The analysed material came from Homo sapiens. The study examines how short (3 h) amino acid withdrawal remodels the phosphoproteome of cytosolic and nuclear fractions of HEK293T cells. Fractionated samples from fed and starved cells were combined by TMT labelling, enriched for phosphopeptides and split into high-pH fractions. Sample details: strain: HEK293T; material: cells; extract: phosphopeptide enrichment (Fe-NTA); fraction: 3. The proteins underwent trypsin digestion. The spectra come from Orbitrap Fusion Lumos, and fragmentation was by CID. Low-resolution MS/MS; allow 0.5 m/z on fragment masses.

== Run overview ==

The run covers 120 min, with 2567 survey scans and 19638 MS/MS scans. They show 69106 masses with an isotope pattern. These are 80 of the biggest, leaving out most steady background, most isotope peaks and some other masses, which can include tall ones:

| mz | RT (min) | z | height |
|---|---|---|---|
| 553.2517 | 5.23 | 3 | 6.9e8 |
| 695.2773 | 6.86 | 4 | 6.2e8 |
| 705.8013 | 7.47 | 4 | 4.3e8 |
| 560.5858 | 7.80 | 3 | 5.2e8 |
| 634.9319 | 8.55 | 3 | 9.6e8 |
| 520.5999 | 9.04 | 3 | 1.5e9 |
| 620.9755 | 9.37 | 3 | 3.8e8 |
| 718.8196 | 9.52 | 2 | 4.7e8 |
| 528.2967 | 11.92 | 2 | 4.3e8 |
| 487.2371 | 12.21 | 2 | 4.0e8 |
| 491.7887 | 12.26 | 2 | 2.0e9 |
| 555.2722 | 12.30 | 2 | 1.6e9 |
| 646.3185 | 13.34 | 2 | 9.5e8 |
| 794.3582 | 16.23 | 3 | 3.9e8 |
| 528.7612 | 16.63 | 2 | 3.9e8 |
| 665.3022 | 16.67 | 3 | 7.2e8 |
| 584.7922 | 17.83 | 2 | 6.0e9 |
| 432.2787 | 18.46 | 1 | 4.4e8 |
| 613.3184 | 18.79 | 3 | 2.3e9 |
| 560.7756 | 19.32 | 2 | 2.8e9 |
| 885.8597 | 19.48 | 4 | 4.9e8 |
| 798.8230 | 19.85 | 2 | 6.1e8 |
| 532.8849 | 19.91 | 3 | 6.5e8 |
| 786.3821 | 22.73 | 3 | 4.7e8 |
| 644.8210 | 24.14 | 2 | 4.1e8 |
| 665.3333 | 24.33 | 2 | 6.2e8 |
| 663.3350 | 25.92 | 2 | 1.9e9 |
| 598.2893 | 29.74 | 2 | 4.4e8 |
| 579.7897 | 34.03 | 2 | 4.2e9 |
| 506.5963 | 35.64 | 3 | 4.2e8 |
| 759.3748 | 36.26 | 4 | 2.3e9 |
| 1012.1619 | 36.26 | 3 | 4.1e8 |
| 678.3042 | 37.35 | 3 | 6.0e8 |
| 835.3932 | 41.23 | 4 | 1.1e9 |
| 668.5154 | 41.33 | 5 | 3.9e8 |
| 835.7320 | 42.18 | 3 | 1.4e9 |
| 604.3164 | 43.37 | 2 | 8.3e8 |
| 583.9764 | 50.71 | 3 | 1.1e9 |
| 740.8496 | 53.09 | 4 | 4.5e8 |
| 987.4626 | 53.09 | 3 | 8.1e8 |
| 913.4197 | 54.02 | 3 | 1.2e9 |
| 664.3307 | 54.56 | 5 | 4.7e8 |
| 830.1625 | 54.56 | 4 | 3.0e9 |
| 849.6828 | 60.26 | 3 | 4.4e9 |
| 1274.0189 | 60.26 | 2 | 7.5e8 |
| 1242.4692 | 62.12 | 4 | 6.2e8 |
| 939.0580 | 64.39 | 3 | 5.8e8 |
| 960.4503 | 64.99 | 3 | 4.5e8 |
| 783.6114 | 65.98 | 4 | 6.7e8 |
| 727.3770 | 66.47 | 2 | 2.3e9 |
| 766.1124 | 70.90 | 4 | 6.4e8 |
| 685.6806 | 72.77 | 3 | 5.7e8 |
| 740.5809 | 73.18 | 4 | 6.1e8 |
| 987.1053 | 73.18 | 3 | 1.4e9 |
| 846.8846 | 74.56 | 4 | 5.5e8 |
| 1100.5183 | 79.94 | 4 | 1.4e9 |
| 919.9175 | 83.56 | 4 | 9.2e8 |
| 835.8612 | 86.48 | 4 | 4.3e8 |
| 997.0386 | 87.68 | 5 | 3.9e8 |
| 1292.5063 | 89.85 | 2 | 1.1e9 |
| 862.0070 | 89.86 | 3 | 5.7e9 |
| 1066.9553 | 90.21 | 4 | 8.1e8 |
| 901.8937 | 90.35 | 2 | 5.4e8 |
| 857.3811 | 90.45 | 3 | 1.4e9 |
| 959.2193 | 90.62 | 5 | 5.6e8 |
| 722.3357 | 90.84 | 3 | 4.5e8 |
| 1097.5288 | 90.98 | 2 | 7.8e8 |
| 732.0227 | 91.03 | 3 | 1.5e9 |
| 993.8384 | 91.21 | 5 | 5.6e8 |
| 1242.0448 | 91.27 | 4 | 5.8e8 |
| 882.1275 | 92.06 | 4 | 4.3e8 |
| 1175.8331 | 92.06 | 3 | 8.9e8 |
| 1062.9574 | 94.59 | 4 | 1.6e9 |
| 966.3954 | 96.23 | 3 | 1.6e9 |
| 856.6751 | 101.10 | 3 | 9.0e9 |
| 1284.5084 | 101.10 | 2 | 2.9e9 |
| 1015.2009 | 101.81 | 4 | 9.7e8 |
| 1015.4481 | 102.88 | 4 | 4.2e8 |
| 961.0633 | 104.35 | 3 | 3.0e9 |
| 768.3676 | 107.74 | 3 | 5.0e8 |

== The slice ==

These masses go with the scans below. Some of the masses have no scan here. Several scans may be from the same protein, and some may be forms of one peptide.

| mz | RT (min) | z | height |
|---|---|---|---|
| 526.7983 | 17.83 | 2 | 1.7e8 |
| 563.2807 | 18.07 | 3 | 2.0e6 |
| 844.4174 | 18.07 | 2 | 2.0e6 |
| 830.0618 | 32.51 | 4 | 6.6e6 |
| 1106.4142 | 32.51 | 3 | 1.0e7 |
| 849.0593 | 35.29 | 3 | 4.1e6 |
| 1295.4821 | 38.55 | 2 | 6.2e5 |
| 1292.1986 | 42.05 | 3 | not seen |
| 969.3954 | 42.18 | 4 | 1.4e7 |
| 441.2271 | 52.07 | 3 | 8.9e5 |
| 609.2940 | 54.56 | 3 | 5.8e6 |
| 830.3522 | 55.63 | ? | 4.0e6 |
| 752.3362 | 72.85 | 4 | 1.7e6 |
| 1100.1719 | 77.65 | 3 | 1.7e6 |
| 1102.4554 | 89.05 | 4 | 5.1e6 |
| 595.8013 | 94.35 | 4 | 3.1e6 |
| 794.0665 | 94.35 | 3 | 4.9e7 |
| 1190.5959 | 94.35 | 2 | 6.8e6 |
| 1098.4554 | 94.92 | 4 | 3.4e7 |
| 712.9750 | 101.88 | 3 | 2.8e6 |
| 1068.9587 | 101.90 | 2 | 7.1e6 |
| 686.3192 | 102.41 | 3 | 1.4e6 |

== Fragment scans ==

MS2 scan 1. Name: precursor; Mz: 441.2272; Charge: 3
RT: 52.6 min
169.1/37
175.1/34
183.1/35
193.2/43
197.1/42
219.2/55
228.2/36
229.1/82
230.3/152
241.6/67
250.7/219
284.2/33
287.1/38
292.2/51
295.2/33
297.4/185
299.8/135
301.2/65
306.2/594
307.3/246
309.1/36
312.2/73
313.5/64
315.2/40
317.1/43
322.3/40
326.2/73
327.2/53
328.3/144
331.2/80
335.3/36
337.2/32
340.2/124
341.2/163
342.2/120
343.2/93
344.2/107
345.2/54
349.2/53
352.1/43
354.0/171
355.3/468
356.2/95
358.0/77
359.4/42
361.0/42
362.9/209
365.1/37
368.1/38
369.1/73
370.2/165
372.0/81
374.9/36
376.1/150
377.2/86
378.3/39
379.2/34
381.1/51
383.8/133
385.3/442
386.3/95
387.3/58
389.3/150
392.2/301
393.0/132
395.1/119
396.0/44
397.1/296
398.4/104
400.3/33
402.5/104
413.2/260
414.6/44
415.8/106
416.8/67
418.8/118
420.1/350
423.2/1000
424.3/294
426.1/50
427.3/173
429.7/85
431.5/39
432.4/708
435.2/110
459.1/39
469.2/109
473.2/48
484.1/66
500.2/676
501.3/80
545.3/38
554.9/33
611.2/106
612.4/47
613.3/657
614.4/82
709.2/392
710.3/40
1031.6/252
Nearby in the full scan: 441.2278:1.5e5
Call: (tmt)-SS(ph)PQLDPLR
Conf.: 0.90
Alternative assignments: (tmt)-S(ph)SPQLDPLR [0.05]
Protein: Protein LSM14 homolog A (LSM14A, Q8ND56)
Ion assignments (best match):
  175.1 y1+
  250.7 y4++
  306.2 b4-H3PO4++
  317.1 b1+
  355.3 b4++
  385.3 y3+
  420.1 y7++ or b6-H3PO4++
  435.2 p-H2O+++
  469.2 b6++ or b7-H3PO4++
  484.1 b2+
  500.2 y4+
  501.3 y4+ 13C
  611.2 b4-H3PO4+
  612.4 b4-H3PO4+ 13C
  613.3 y5+
  614.4 y5+ 13C
  709.2 b4+
  710.3 b4+ 13C

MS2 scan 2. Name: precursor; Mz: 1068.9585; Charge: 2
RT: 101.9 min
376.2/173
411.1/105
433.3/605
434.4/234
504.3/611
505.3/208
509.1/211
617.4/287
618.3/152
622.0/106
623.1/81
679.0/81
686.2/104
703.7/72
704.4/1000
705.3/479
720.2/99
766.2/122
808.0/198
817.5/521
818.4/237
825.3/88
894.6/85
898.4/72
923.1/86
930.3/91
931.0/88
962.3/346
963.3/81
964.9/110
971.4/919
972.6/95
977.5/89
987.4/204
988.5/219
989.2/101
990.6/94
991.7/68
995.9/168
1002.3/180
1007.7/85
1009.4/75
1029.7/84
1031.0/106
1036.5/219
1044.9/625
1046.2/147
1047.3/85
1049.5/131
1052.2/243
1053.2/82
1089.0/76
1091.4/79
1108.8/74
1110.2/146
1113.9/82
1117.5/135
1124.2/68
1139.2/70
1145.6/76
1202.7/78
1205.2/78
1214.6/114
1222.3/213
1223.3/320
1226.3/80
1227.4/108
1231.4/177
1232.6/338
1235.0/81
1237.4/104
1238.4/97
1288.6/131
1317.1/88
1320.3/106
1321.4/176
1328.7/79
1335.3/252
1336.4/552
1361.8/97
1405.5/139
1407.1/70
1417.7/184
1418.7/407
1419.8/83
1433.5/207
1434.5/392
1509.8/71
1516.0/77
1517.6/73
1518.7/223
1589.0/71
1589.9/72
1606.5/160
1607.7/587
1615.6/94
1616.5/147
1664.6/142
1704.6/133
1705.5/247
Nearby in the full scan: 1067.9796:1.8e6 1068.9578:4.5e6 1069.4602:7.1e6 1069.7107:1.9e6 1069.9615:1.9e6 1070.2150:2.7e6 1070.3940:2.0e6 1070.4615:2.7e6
Call: (ac)-S(ph)DS(ph)DLGEDEGLLSLAGK(tmt)
Conf.: 0.99
Alternative assignments: -
Protein: Homeobox protein TGIF2 (TGIF2, Q9GZN2)
Ion assignments:
  376.2 y1+
  433.3 y2+
  434.4 y2+ 13C
  504.3 y3+
  505.3 y3+ 13C
  509.1 b4-H3PO4+
  617.4 y4+
  618.3 y4+ 13C
  704.4 y5+
  705.3 y5+ 13C
  720.2 b5+
  766.2 y13++
  817.5 y6+
  818.4 y6+ 13C
  1320.3 b11+
  1405.5 a12+
  1417.7 y12+
  1433.5 b12+
  1615.6 b14-H2O+
  1704.6 b15+

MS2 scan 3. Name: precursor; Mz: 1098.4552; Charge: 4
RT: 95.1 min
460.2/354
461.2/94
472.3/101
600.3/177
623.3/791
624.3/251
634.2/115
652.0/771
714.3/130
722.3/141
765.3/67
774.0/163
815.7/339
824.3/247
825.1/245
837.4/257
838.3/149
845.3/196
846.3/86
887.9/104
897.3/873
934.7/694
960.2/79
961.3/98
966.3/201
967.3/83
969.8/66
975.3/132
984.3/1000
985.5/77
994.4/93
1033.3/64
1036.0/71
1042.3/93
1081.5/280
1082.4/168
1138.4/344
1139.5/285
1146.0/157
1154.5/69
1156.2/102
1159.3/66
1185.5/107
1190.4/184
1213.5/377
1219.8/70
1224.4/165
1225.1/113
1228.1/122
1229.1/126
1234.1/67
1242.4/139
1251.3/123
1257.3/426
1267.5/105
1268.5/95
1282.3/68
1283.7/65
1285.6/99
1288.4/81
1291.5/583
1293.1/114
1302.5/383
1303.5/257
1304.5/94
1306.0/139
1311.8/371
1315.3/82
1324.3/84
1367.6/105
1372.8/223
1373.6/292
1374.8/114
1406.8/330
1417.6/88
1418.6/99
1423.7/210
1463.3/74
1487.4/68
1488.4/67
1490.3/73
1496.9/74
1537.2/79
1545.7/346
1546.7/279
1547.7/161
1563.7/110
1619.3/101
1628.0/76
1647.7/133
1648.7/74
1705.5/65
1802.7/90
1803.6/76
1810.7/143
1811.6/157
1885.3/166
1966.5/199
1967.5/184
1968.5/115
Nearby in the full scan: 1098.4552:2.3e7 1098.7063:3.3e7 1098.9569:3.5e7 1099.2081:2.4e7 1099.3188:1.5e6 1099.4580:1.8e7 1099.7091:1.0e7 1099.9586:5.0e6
Call: (tmt)-EIQNMDDNIDETYGVNVQFES(ph)DEEEGDEDVYGEVR
Conf.: 0.99
Alternative assignments: -
Protein: U5 small nuclear ribonucleoprotein 200 kDa helicase (SNRNP200, O75643)
Ion assignments:
  460.2 y4+
  461.2 y4+ 13C
  472.3 b2+
  600.3 b3+
  623.3 y5+
  624.3 y5+ 13C
  652.0 b9++
  714.3 b4+
  722.3 y6+
  837.4 y7+
  838.3 y7+ 13C
  845.3 b5+
  846.3 b5+ 13C
  1033.3 y17-H2O++
  1042.3 y17++
  1081.5 y9+
  1082.4 y9+ 13C
  1138.4 y10+
  1139.5 y10+ 13C
  1154.5 b18++
  1156.2 y19++
  1228.1 b19++
  1267.5 y11+
  1268.5 y11+ 13C
  1283.7 b20-H2O++
  1285.6 b9-NH3+
  1291.5 y22++
  1302.5 b9+
  1303.5 b9+ 13C
  1372.8 y23++
  1417.6 b10+
  1487.4 y25++
  1647.7 b12+
  1648.7 b12+ 13C
  1810.7 b13+
  1811.6 b13+ 13C
  1966.5 b31++

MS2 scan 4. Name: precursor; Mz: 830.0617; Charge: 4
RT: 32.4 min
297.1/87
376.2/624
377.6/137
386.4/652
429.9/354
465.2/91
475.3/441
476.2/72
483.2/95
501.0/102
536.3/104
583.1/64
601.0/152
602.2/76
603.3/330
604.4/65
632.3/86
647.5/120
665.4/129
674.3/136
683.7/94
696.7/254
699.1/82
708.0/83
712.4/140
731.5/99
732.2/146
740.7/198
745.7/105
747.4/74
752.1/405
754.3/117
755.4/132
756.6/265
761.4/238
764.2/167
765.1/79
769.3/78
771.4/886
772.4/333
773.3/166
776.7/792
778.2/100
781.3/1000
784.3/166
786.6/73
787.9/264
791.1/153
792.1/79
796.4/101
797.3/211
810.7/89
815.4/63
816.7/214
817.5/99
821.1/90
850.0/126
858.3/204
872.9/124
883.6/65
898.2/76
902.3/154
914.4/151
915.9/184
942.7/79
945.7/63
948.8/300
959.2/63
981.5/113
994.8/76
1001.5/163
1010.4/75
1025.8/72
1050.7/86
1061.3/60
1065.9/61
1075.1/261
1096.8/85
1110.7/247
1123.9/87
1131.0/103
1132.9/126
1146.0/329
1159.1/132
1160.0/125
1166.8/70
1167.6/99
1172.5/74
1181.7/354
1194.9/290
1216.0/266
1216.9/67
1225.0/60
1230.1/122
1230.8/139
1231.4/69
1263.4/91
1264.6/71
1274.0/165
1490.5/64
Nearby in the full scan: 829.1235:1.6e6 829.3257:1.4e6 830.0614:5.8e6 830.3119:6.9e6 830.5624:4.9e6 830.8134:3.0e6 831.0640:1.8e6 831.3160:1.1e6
Call: (tmt)-QEDS(ph)ES(ph)S(ph)EEES(ph)DSEEAAASPAQVK(tmt)
Conf.: 0.85
Alternative assignments: (tmt)-QEDS(ph)ES(ph)S(ph)EEESDS(ph)EEAAASPAQVK(tmt) [0.10]
Protein: Treacle protein (TCOF1, Q13428)
Ion assignments (best match):
  376.2 y1+
  386.4 y5++
  429.9 y6++
  475.3 y2+
  476.2 y2+ 13C
  536.3 y9++
  603.3 y3+
  604.4 y3+ 13C
  665.4 y11++
  674.3 y4+
  769.3 b4+
  771.4 y5+
  772.4 y5+ 13C
  850.0 y14++
  858.3 y6+
  898.2 b5+
  902.3 b12-H3PO4++
  914.4 y15++
  945.7 b13-H3PO4++
  1010.4 b14-H3PO4++
  1123.9 b15++
  1146.0 b17-H3PO4++
  1181.7 b18-H3PO4++
  1194.9 b17++
  1225.0 b19-H3PO4++
  1230.8 b18++
  1263.4 b8-H3PO4+
  1274.0 b19++
  1490.5 b9+

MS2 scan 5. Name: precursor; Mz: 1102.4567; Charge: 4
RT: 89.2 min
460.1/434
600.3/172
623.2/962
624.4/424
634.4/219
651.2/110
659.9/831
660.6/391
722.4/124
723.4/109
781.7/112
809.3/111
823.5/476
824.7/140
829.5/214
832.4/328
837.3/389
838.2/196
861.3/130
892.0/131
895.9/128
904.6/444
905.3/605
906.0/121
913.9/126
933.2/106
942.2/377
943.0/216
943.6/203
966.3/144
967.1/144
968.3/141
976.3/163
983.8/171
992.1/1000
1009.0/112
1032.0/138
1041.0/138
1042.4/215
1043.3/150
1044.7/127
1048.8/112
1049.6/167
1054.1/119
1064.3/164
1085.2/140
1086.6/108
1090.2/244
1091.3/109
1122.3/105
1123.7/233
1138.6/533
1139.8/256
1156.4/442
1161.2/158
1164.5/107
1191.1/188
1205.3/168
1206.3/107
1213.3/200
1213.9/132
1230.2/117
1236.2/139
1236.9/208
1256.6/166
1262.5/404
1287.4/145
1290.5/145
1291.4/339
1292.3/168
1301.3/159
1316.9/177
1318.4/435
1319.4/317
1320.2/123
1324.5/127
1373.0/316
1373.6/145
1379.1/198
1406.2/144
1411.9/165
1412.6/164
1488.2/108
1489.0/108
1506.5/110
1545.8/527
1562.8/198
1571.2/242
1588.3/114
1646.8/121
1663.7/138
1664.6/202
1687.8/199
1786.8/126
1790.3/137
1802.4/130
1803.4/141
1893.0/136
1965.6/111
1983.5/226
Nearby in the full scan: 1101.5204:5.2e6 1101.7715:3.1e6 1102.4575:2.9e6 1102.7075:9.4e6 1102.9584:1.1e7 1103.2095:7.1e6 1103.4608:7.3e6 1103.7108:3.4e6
Relative to scan 3, the neutral mass is about 16.01 Da heavier. Shared peaks include scan 3's y4+, y5+, y6+, y7+, y10+, y17++, y19++ and y23++. Moved by the same mass, divided by the ion's charge: scan 3's b5+ to 861.3, b9+ to 1318.4, b9++ to 659.9, b19++ to 1236.2.
Call: (tmt)-EIQNM(ox)DDNIDETYGVNVQFES(ph)DEEEGDEDVYGEVR
Conf.: 0.98
Alternative assignments: -
Protein: U5 small nuclear ribonucleoprotein 200 kDa helicase (SNRNP200, O75643)
Ion assignments:
  460.1 y4+
  600.3 b3+
  623.2 y5+
  624.4 y5+ 13C
  634.4 y11++
  659.9 b9++
  722.4 y6+
  832.4 b12++
  837.3 y7+
  838.2 y7+ 13C
  861.3 b5+
  966.3 y8+
  976.3 b6+
  992.1 b15++
  1042.4 y17++
  1064.3 y9-NH3+
  1138.6 y10+
  1139.8 y10+ 13C
  1156.4 y19++
  1205.3 b8+
  1206.3 b8+ 13C
  1213.3 y20++ or y21-H3PO4++
  1236.2 b19++
  1262.5 y21++
  1291.4 y22++ or b20-H2O++
  1318.4 b9+
  1319.4 b9+ 13C
  1373.0 y23++
  1506.5 b23++
  1562.8 b11+
  1663.7 b12+ or b26++
  1893.0 b30++

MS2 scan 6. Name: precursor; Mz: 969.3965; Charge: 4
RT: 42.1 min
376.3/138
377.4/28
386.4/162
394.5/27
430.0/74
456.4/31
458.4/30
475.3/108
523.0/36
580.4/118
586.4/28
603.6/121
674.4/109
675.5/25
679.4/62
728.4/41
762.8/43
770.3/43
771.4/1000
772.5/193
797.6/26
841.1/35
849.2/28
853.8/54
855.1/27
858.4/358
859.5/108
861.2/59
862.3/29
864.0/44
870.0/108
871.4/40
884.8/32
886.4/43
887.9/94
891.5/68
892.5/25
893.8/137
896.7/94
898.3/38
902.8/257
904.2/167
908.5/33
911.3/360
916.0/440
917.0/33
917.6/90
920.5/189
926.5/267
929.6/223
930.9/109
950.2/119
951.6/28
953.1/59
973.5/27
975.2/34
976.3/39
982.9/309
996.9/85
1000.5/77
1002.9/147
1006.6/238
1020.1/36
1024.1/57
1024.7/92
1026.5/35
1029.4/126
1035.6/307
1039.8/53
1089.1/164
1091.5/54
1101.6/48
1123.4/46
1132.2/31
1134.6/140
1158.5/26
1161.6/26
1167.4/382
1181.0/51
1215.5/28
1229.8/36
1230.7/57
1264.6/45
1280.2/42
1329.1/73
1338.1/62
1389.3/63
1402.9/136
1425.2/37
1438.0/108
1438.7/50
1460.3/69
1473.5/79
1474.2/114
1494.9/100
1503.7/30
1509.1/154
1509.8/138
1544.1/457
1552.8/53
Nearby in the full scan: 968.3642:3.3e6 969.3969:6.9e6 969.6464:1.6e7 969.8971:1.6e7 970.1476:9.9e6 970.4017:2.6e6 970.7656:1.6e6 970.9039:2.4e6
Call: no reliable match

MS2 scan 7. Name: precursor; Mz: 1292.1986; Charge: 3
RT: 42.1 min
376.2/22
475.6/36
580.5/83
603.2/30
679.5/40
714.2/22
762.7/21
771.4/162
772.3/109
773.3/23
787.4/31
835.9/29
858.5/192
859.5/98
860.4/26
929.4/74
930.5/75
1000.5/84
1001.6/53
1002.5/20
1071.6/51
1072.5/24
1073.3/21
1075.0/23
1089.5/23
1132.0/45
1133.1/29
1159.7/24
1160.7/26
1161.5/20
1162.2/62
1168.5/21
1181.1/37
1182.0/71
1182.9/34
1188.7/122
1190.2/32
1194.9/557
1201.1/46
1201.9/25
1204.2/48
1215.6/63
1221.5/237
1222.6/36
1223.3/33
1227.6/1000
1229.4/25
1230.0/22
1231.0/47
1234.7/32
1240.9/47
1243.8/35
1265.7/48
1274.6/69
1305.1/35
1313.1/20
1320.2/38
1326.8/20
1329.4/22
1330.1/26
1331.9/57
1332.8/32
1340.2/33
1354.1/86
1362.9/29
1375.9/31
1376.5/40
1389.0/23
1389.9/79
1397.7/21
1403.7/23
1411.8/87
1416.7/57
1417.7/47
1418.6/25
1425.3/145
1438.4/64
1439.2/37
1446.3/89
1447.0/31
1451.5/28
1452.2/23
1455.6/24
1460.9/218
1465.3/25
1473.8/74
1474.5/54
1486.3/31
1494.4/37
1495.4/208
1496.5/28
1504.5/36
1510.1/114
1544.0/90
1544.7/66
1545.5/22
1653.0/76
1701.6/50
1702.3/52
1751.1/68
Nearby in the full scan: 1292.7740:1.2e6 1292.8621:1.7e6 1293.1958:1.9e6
Relative to scan 4, the neutral mass is about 557.36 Da heavier. Recurring here: scan 4's y1+, y3+, y5+ and y6+. Moved by the same mass: scan 4's b4+ to 1326.8 (b7+ here), b5+ to 1455.6 (b8+ here).
Call: (tmt)-AEK(tmt)QEDS(ph)ES(ph)S(ph)EEES(ph)DSEEAAASPAQVK(tmt)
Conf.: 0.65
Alternative assignments: (tmt)-AEK(tmt)QEDS(ph)ES(ph)S(ph)EEESDS(ph)EEAAASPAQVK(tmt) [0.10]; (tmt)-AEK(tmt)QEDS(ph)ES(ph)SEEES(ph)DS(ph)EEAAASPAQVK(tmt) [0.05]; (tmt)-AEK(tmt)QEDS(ph)ESS(ph)EEES(ph)DS(ph)EEAAASPAQVK(tmt) [0.05]
Protein: Treacle protein (TCOF1, Q13428)
Ion assignments (best match):
  376.2 y1+
  580.5 b6++
  603.2 y3+
  762.7 b9-H3PO4++
  771.4 y5+
  787.4 b3+
  858.5 y6+
  859.5 y6+ 13C
  929.4 y7+
  1000.5 y8+
  1001.6 y8+ 13C
  1071.6 y9+
  1072.5 y9+ 13C
  1181.1 b15-H3PO4++
  1230.0 b15++
  1326.8 b7+
  1389.0 b19-H3PO4++
  1416.7 y12+
  1417.7 y12+ 13C
  1455.6 b8+
  1495.4 y24-H3PO4++

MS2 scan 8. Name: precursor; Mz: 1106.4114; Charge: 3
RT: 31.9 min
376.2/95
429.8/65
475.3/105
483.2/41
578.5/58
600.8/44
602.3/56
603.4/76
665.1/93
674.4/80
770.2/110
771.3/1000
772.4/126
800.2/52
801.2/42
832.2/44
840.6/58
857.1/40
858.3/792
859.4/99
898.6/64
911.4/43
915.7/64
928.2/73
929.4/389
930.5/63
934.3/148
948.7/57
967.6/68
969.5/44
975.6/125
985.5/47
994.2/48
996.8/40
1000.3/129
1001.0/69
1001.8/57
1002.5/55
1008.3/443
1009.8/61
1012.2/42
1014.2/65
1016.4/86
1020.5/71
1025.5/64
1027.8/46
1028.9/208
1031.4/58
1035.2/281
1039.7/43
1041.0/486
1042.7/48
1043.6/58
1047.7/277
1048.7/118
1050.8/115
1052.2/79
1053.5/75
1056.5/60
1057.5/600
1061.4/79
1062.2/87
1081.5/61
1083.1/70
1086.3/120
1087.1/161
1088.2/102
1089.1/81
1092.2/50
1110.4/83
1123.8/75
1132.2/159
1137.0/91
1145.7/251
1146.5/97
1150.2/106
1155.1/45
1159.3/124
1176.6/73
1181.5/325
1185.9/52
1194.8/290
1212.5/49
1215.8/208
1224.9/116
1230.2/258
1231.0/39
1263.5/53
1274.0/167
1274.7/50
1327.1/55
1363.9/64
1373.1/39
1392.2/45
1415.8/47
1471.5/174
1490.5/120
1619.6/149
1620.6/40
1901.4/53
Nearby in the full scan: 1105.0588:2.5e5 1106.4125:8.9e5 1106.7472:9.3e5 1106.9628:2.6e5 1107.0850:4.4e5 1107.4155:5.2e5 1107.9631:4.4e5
The same neutral mass as scan 4, at another charge. The peaks in common include scan 4's y1+, y2+, y3+, y4+, y5+, y6+, y6++ and y11++.
Call: (tmt)-QEDS(ph)ES(ph)S(ph)EEES(ph)DSEEAAASPAQVK(tmt)
Conf.: 0.55
Alternative assignments: (tmt)-QEDS(ph)ES(ph)S(ph)EEESDS(ph)EEAAASPAQVK(tmt) [0.40]
Protein: Treacle protein (TCOF1, Q13428)
Ion assignments (best match):
  376.2 y1+
  429.8 y6++
  475.3 y2+
  600.8 y10++
  602.3 b3+
  603.4 y3+
  665.1 y11++
  674.4 y4+
  771.3 y5+
  772.4 y5+ 13C
  800.2 b5-H3PO4+
  858.3 y6+
  859.4 y6+ 13C
  911.4 y7-H2O+
  929.4 y7+
  930.5 y7+ 13C
  1000.3 y8+
  1043.6 y17++
  1053.5 y9-H2O+
  1110.4 b16-H3PO4++
  1123.8 b15++
  1145.7 b17-H3PO4++
  1150.2 b16-H2O++
  1159.3 b16++
  1181.5 b18-H3PO4++
  1194.8 b17++
  1224.9 b19-H3PO4++
  1230.2 b18++
  1274.0 b19++
  1373.1 b22-H3PO4++
  1392.2 b9-H3PO4+
  1415.8 y22++
  1471.5 b23++ or y23-H2O++
  1490.5 b9+
  1901.4 b12+

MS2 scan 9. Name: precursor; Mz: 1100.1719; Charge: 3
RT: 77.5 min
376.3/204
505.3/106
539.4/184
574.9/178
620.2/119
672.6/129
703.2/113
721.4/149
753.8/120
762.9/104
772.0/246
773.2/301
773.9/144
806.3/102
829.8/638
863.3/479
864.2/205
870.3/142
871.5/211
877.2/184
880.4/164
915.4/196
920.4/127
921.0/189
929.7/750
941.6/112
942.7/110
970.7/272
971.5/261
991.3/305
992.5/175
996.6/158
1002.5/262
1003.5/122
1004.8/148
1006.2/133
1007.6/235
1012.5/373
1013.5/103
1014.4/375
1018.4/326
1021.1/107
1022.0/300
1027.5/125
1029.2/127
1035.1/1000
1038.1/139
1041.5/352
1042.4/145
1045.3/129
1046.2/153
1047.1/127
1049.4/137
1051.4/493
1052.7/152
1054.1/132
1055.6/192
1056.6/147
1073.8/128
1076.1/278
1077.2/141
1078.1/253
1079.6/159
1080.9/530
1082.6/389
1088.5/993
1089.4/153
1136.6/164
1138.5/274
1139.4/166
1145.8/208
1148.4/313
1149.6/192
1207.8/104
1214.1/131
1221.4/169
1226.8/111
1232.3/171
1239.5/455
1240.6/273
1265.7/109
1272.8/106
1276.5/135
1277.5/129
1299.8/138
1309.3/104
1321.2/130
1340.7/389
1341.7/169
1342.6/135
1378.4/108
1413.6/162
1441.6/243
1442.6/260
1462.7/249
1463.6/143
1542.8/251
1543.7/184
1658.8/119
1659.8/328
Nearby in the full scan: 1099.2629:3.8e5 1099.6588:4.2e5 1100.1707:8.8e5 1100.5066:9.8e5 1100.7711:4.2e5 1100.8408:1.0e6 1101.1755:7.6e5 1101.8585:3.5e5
Call: (tmt)-EFGDQAEAAQDAT(ph)LTTTTFQNEDEK(tmt)
Conf.: 0.90
Alternative assignments: (tmt)-EFGDQAEAAQDATLT(ph)TTTFQNEDEK(tmt) [0.05]
Protein: Condensin complex subunit 3 (NCAPG, Q9BPX3)
Ion assignments (best match):
  376.3 y1+
  505.3 y2+
  620.2 y3+ or y8++
  721.4 y10++
  772.0 y11++
  773.2 b13-H3PO4++
  806.3 b5+
  829.8 b14-H3PO4++
  863.3 y5+
  864.2 y5+ 13C
  880.4 b15-H3PO4++
  929.7 b15++
  991.3 y6+
  992.5 y6+ 13C
  1049.4 a8+
  1076.1 y16++
  1080.9 b18++
  1138.5 y7+
  1139.4 y7+ 13C
  1148.4 b9+
  1239.5 y8+
  1240.6 y8+ 13C
  1276.5 b10+
  1277.5 b10+ 13C
  1340.7 y9+
  1341.7 y9+ 13C
  1441.6 y10+
  1442.6 y10+ 13C
  1542.8 y11+
  1543.7 y11+ 13C

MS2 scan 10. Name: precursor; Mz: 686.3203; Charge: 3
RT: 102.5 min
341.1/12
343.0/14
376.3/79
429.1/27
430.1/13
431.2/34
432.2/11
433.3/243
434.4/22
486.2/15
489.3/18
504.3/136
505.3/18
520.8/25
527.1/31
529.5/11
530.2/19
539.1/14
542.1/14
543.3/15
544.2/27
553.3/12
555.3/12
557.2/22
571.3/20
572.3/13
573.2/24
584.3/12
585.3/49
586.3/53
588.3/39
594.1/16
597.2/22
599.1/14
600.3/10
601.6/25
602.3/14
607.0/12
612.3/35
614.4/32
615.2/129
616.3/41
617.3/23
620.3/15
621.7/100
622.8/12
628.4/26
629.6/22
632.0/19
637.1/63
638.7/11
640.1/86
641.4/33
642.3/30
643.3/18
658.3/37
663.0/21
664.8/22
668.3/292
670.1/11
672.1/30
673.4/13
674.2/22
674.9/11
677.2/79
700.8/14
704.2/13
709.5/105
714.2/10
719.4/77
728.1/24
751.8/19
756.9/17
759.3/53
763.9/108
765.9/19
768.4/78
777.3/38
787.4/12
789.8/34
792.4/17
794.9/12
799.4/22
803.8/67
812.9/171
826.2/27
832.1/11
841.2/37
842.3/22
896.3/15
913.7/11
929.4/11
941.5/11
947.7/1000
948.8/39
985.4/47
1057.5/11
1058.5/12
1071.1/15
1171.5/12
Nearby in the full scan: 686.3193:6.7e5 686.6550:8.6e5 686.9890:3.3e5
Relative to scan 2, this peptide measures about 79.96 Da lighter. The peaks in common include that scan's y1+, y2+ and y3+. Moved by the same mass: that scan's b5+ to 640.1.
Call: (ac)-S(ph)DSDLGEDEGLLSLAGK(tmt)
Conf.: 0.55
Alternative assignments: (ac)-SDS(ph)DLGEDEGLLSLAGK(tmt) [0.45]
Protein: Homeobox protein TGIF2 (TGIF2, Q9GZN2)
Ion assignments (best match):
  376.3 y1+
  429.1 b4-H3PO4+
  433.3 y2+
  434.4 y2+ 13C
  504.3 y3+
  505.3 y3+ 13C
  527.1 b4+
  628.4 b12-H3PO4++
  640.1 b5+
  668.3 b12-H2O++
  709.5 y12++
  763.9 b15-H3PO4++
  777.3 b14++
  812.9 b15++
  826.2 b7+

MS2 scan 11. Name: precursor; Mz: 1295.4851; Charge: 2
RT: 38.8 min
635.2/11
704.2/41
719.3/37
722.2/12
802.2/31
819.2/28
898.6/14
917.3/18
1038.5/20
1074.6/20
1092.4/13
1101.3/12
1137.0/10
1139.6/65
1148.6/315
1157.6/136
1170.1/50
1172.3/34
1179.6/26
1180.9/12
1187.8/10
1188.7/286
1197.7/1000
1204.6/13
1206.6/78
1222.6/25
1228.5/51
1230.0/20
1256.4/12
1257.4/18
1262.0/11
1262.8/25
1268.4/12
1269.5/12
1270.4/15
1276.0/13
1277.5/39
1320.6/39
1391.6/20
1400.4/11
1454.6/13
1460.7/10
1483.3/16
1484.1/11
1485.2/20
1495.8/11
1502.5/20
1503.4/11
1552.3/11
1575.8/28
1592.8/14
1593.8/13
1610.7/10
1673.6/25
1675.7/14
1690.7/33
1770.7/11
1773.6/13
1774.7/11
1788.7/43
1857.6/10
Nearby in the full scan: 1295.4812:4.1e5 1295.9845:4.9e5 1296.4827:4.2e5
Call: (tmt)-LSSSDRYS(ph)DAS(ph)DDS(ph)FSEPR
Conf.: 0.50
Alternative assignments: (tmt)-LSSSDRYS(ph)DAS(ph)DDSFS(ph)EPR [0.30]
Protein: CTP synthase 2 (CTPS2, Q9NRF8), if the peptide is right
Ion assignments (best match):
  704.2 y6-H3PO4+
  719.3 b5+
  802.2 y6+
  819.2 y7-H3PO4+
  1038.5 b7+
  1101.3 y9-H3PO4+
  1172.3 y10-H3PO4+
  1188.7 b8-NH3+
  1222.6 b9-H3PO4+
  1320.6 b9+
  1391.6 b10+
  1460.7 b11-H3PO4+
  1575.8 b12-H3PO4+
  1673.6 b12+
  1690.7 b13-H3PO4+
  1773.6 y14-H3PO4+
  1774.7 y14-H3PO4+ 13C
  1788.7 b13+
  1857.6 b14-H3PO4+

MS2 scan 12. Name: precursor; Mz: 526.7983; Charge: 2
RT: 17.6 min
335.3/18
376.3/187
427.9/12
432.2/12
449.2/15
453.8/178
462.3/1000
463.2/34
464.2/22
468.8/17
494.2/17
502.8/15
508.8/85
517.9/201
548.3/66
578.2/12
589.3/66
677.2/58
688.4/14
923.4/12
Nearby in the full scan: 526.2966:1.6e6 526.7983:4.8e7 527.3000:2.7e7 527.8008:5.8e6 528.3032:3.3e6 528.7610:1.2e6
Call: unidentified

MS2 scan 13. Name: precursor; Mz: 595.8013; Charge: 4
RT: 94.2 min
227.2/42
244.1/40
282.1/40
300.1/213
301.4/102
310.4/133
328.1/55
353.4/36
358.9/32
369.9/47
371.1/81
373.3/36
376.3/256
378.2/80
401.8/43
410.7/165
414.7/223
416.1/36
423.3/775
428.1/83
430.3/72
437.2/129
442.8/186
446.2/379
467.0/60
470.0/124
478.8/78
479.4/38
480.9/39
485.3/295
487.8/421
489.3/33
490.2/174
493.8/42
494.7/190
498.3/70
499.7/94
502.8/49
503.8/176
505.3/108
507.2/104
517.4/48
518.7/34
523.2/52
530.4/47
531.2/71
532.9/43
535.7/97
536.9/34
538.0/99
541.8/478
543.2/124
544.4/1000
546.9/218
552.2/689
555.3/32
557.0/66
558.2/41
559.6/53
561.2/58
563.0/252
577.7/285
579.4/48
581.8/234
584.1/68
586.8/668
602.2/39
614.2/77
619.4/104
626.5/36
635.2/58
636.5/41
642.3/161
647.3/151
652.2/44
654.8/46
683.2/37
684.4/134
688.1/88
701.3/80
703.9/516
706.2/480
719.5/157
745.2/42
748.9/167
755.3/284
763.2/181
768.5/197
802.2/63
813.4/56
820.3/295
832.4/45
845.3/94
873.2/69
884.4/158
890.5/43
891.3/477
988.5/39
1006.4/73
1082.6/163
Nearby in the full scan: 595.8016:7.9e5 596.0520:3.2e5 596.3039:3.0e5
Call: (tmt)-VTPDIEES(ph)LLEPENEK(tmt)
Conf.: 0.99
Alternative assignments: -
Protein: Scaffold attachment factor B2 (SAFB2, Q14151)
Ion assignments:
  310.4 y3++
  376.3 y1+
  423.3 y5++
  430.3 b2+
  487.8 y6++
  505.3 y2+
  541.8 b8-H3PO4++
  544.4 y7++
  581.8 b8-H2O++
  619.4 y3+
  642.3 b4+
  647.3 b9++
  684.4 y9++
  703.9 b10++
  719.5 b11-H3PO4++
  748.9 y10++
  755.3 b5+
  768.5 b11++
  813.4 y11++
  845.3 y5+
  884.4 b6+
  1082.6 b8-H3PO4+

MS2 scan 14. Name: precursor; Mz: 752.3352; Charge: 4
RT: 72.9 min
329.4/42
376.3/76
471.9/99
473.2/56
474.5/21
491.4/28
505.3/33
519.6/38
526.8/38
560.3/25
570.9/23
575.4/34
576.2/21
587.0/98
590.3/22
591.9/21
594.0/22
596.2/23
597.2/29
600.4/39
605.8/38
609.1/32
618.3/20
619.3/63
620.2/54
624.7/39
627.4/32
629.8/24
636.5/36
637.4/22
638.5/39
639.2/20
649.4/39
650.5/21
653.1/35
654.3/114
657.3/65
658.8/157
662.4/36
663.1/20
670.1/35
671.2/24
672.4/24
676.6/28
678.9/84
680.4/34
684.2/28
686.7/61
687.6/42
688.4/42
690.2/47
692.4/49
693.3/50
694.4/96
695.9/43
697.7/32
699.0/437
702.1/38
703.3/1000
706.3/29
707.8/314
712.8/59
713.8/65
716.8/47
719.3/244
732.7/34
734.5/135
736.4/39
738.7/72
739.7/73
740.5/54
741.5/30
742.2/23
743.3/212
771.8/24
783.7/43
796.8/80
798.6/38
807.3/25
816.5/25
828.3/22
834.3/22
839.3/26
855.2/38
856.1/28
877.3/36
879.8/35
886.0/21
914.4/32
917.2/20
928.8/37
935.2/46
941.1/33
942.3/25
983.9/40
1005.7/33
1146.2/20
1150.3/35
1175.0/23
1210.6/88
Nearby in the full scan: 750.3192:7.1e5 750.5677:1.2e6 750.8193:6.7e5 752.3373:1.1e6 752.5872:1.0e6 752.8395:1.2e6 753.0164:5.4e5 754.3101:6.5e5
Call: (tmt)-AEAGS(ph)PTGGLFNT(ph)PPPT(ph)PPEQDK(tmt)
Conf.: 0.65
Alternative assignments: (tmt)-AEAGSPT(ph)GGLFNT(ph)PPPT(ph)PPEQDK(tmt) [0.15]
Protein: Homeobox protein TGIF2 (TGIF2, Q9GZN2), if the peptide is right
Ion assignments (best match):
  376.3 y1+
  471.9 y6++
  619.3 y3+
  627.4 b5-H3PO4+
  658.8 y10-H3PO4++
  707.8 y10++
  796.8 b13++ or b14-H3PO4++

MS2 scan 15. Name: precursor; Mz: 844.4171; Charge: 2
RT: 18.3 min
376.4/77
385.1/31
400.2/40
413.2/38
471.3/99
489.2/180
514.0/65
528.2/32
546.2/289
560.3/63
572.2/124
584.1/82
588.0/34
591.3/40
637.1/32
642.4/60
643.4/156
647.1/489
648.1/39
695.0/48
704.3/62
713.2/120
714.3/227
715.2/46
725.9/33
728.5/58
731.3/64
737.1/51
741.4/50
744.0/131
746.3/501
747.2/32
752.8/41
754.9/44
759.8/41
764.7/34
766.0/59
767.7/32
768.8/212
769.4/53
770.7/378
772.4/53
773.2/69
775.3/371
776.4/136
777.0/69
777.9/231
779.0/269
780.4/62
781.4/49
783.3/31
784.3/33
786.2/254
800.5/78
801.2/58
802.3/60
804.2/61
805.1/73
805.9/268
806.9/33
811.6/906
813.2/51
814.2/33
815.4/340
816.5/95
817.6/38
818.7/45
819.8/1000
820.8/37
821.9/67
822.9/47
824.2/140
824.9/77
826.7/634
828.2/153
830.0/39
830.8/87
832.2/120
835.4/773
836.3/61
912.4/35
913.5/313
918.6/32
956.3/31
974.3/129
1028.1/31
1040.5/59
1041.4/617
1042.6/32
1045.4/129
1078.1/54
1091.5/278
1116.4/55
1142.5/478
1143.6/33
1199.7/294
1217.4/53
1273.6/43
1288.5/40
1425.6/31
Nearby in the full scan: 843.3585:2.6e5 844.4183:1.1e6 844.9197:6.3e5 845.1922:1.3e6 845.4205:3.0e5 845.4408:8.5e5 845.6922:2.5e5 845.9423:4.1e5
Call: (tmt)-AVATAAQAQTGPEED
Conf.: 0.99
Alternative assignments: -
Protein: Treacle protein (TCOF1, Q13428)
Ion assignments:
  400.2 b2+
  471.3 b3+
  489.2 y4+
  528.2 y5-H2O+
  546.2 y5+
  572.2 b4+
  643.4 b5+
  647.1 y6+
  648.1 y6+ 13C
  714.3 b6+
  715.2 b6+ 13C
  775.3 y7+
  776.4 y7+ 13C
  828.2 y8-H2O+
  835.4 p-H2O++
  913.5 b8+
  956.3 y9-H2O+
  974.3 y9+
  1041.4 b9+
  1042.6 b9+ 13C
  1045.4 y10+
  1116.4 y11+
  1142.5 b10+
  1143.6 b10+ 13C
  1199.7 b11+
  1217.4 y12+
  1288.5 y13+
  1425.6 b13+

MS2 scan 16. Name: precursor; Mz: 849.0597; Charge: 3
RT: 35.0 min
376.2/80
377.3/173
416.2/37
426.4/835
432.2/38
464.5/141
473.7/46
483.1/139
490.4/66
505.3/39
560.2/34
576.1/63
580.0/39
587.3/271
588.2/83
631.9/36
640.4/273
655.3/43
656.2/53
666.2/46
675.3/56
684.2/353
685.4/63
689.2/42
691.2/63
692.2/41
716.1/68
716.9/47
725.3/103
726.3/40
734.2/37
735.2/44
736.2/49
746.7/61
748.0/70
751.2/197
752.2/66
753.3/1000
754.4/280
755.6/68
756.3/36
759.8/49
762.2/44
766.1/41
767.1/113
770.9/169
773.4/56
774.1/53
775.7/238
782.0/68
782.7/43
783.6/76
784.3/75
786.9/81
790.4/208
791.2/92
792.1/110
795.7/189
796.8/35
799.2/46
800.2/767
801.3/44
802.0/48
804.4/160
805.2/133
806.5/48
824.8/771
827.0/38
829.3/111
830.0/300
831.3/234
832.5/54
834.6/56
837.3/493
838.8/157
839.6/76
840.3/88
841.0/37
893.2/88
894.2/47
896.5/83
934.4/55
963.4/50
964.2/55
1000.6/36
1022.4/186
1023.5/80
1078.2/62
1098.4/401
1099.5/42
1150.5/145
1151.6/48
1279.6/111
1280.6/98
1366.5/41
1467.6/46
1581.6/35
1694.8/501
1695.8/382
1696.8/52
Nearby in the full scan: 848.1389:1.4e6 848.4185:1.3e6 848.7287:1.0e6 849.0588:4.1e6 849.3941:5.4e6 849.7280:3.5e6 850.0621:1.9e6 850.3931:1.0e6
Call: (tmt)-SDGSDTTEQESTNLPS(ph)PNK(tmt)
Conf.: 0.99
Alternative assignments: -
Protein: Very large A-kinase anchor protein (CRYBG3, Q68DQ2)
Ion assignments:
  376.2 y1+
  377.3 y5-H3PO4++
  426.4 y5++
  432.2 b2+
  483.1 y6++
  490.4 y2+
  587.3 y3+
  588.2 y3+ 13C
  640.4 b10++
  684.2 b11++
  691.2 b5+
  725.3 b12-H2O++
  753.3 y5-H3PO4+ or y11-H2O++
  827.0 y12++
  838.8 b14-H2O++
  896.5 b15++
  1022.4 b8+
  1023.5 b8+ 13C
  1150.5 b9+
  1151.6 b9+ 13C
  1279.6 b10+
  1280.6 b10+ 13C
  1366.5 b11+
  1467.6 b12+
  1581.6 b13+
  1694.8 b14+
  1695.8 b14+ 13C

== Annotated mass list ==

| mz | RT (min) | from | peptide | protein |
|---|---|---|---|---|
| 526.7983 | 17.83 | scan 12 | unknown | - |
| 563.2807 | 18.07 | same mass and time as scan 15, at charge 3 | (tmt)-AVATAAQAQTGPEED | TCOF1 |
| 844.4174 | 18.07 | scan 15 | (tmt)-AVATAAQAQTGPEED | TCOF1 |
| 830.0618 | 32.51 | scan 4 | (tmt)-QEDS(ph)ES(ph)S(ph)EEES(ph)DSEEAAASPAQVK(tmt) (site uncertain) | TCOF1 |
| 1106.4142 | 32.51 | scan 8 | (tmt)-QEDS(ph)ES(ph)S(ph)EEES(ph)DSEEAAASPAQVK(tmt) (site uncertain) | TCOF1 |
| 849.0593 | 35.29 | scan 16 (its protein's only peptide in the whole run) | (tmt)-SDGSDTTEQESTNLPS(ph)PNK(tmt) | CRYBG3 (rests on one peptide) |
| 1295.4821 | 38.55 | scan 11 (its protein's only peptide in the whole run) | (tmt)-LSSSDRYS(ph)DAS(ph)DDS(ph)FSEPR (uncertain) | CTPS2, if the peptide is right (rests on one peptide) |
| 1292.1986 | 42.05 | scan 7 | (tmt)-AEK(tmt)QEDS(ph)ES(ph)S(ph)EEES(ph)DSEEAAASPAQVK(tmt) (site uncertain) | TCOF1 |
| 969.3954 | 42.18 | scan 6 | unknown | - |
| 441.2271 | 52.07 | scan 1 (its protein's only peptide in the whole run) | (tmt)-SS(ph)PQLDPLR (site uncertain) | LSM14A (rests on one peptide) |
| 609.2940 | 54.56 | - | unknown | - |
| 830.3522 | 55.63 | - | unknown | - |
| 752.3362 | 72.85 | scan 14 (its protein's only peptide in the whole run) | (tmt)-AEAGS(ph)PTGGLFNT(ph)PPPT(ph)PPEQDK(tmt) (uncertain) | TGIF2, if the peptide is right (rests on one peptide) |
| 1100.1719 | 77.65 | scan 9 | (tmt)-EFGDQAEAAQDAT(ph)LTTTTFQNEDEK(tmt) (site uncertain) | NCAPG |
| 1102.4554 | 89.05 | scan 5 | (tmt)-EIQNM(ox)DDNIDETYGVNVQFES(ph)DEEEGDEDVYGEVR | SNRNP200 |
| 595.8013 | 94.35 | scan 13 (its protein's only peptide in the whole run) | (tmt)-VTPDIEES(ph)LLEPENEK(tmt) | SAFB2 (rests on one peptide) |
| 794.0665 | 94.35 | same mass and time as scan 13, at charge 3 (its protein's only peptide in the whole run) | (tmt)-VTPDIEES(ph)LLEPENEK(tmt) | SAFB2 (rests on one peptide) |
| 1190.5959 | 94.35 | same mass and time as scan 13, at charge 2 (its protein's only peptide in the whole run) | (tmt)-VTPDIEES(ph)LLEPENEK(tmt) | SAFB2 (rests on one peptide) |
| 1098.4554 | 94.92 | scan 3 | (tmt)-EIQNMDDNIDETYGVNVQFES(ph)DEEEGDEDVYGEVR | SNRNP200 |
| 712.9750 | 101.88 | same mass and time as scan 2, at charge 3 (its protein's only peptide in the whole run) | (ac)-S(ph)DS(ph)DLGEDEGLLSLAGK(tmt) | TGIF2 (rests on one peptide) |
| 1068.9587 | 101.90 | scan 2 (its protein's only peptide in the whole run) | (ac)-S(ph)DS(ph)DLGEDEGLLSLAGK(tmt) | TGIF2 (rests on one peptide) |
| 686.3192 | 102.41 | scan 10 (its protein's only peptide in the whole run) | (ac)-S(ph)DSDLGEDEGLLSLAGK(tmt) (site uncertain) | TGIF2 (rests on one peptide) |

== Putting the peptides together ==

- Scans 4, 7, 8 and 15: 3 peptides of Treacle protein (TCOF1, Q13428). These scans cover residues 756-782 and 853-867 of its 1488 residues.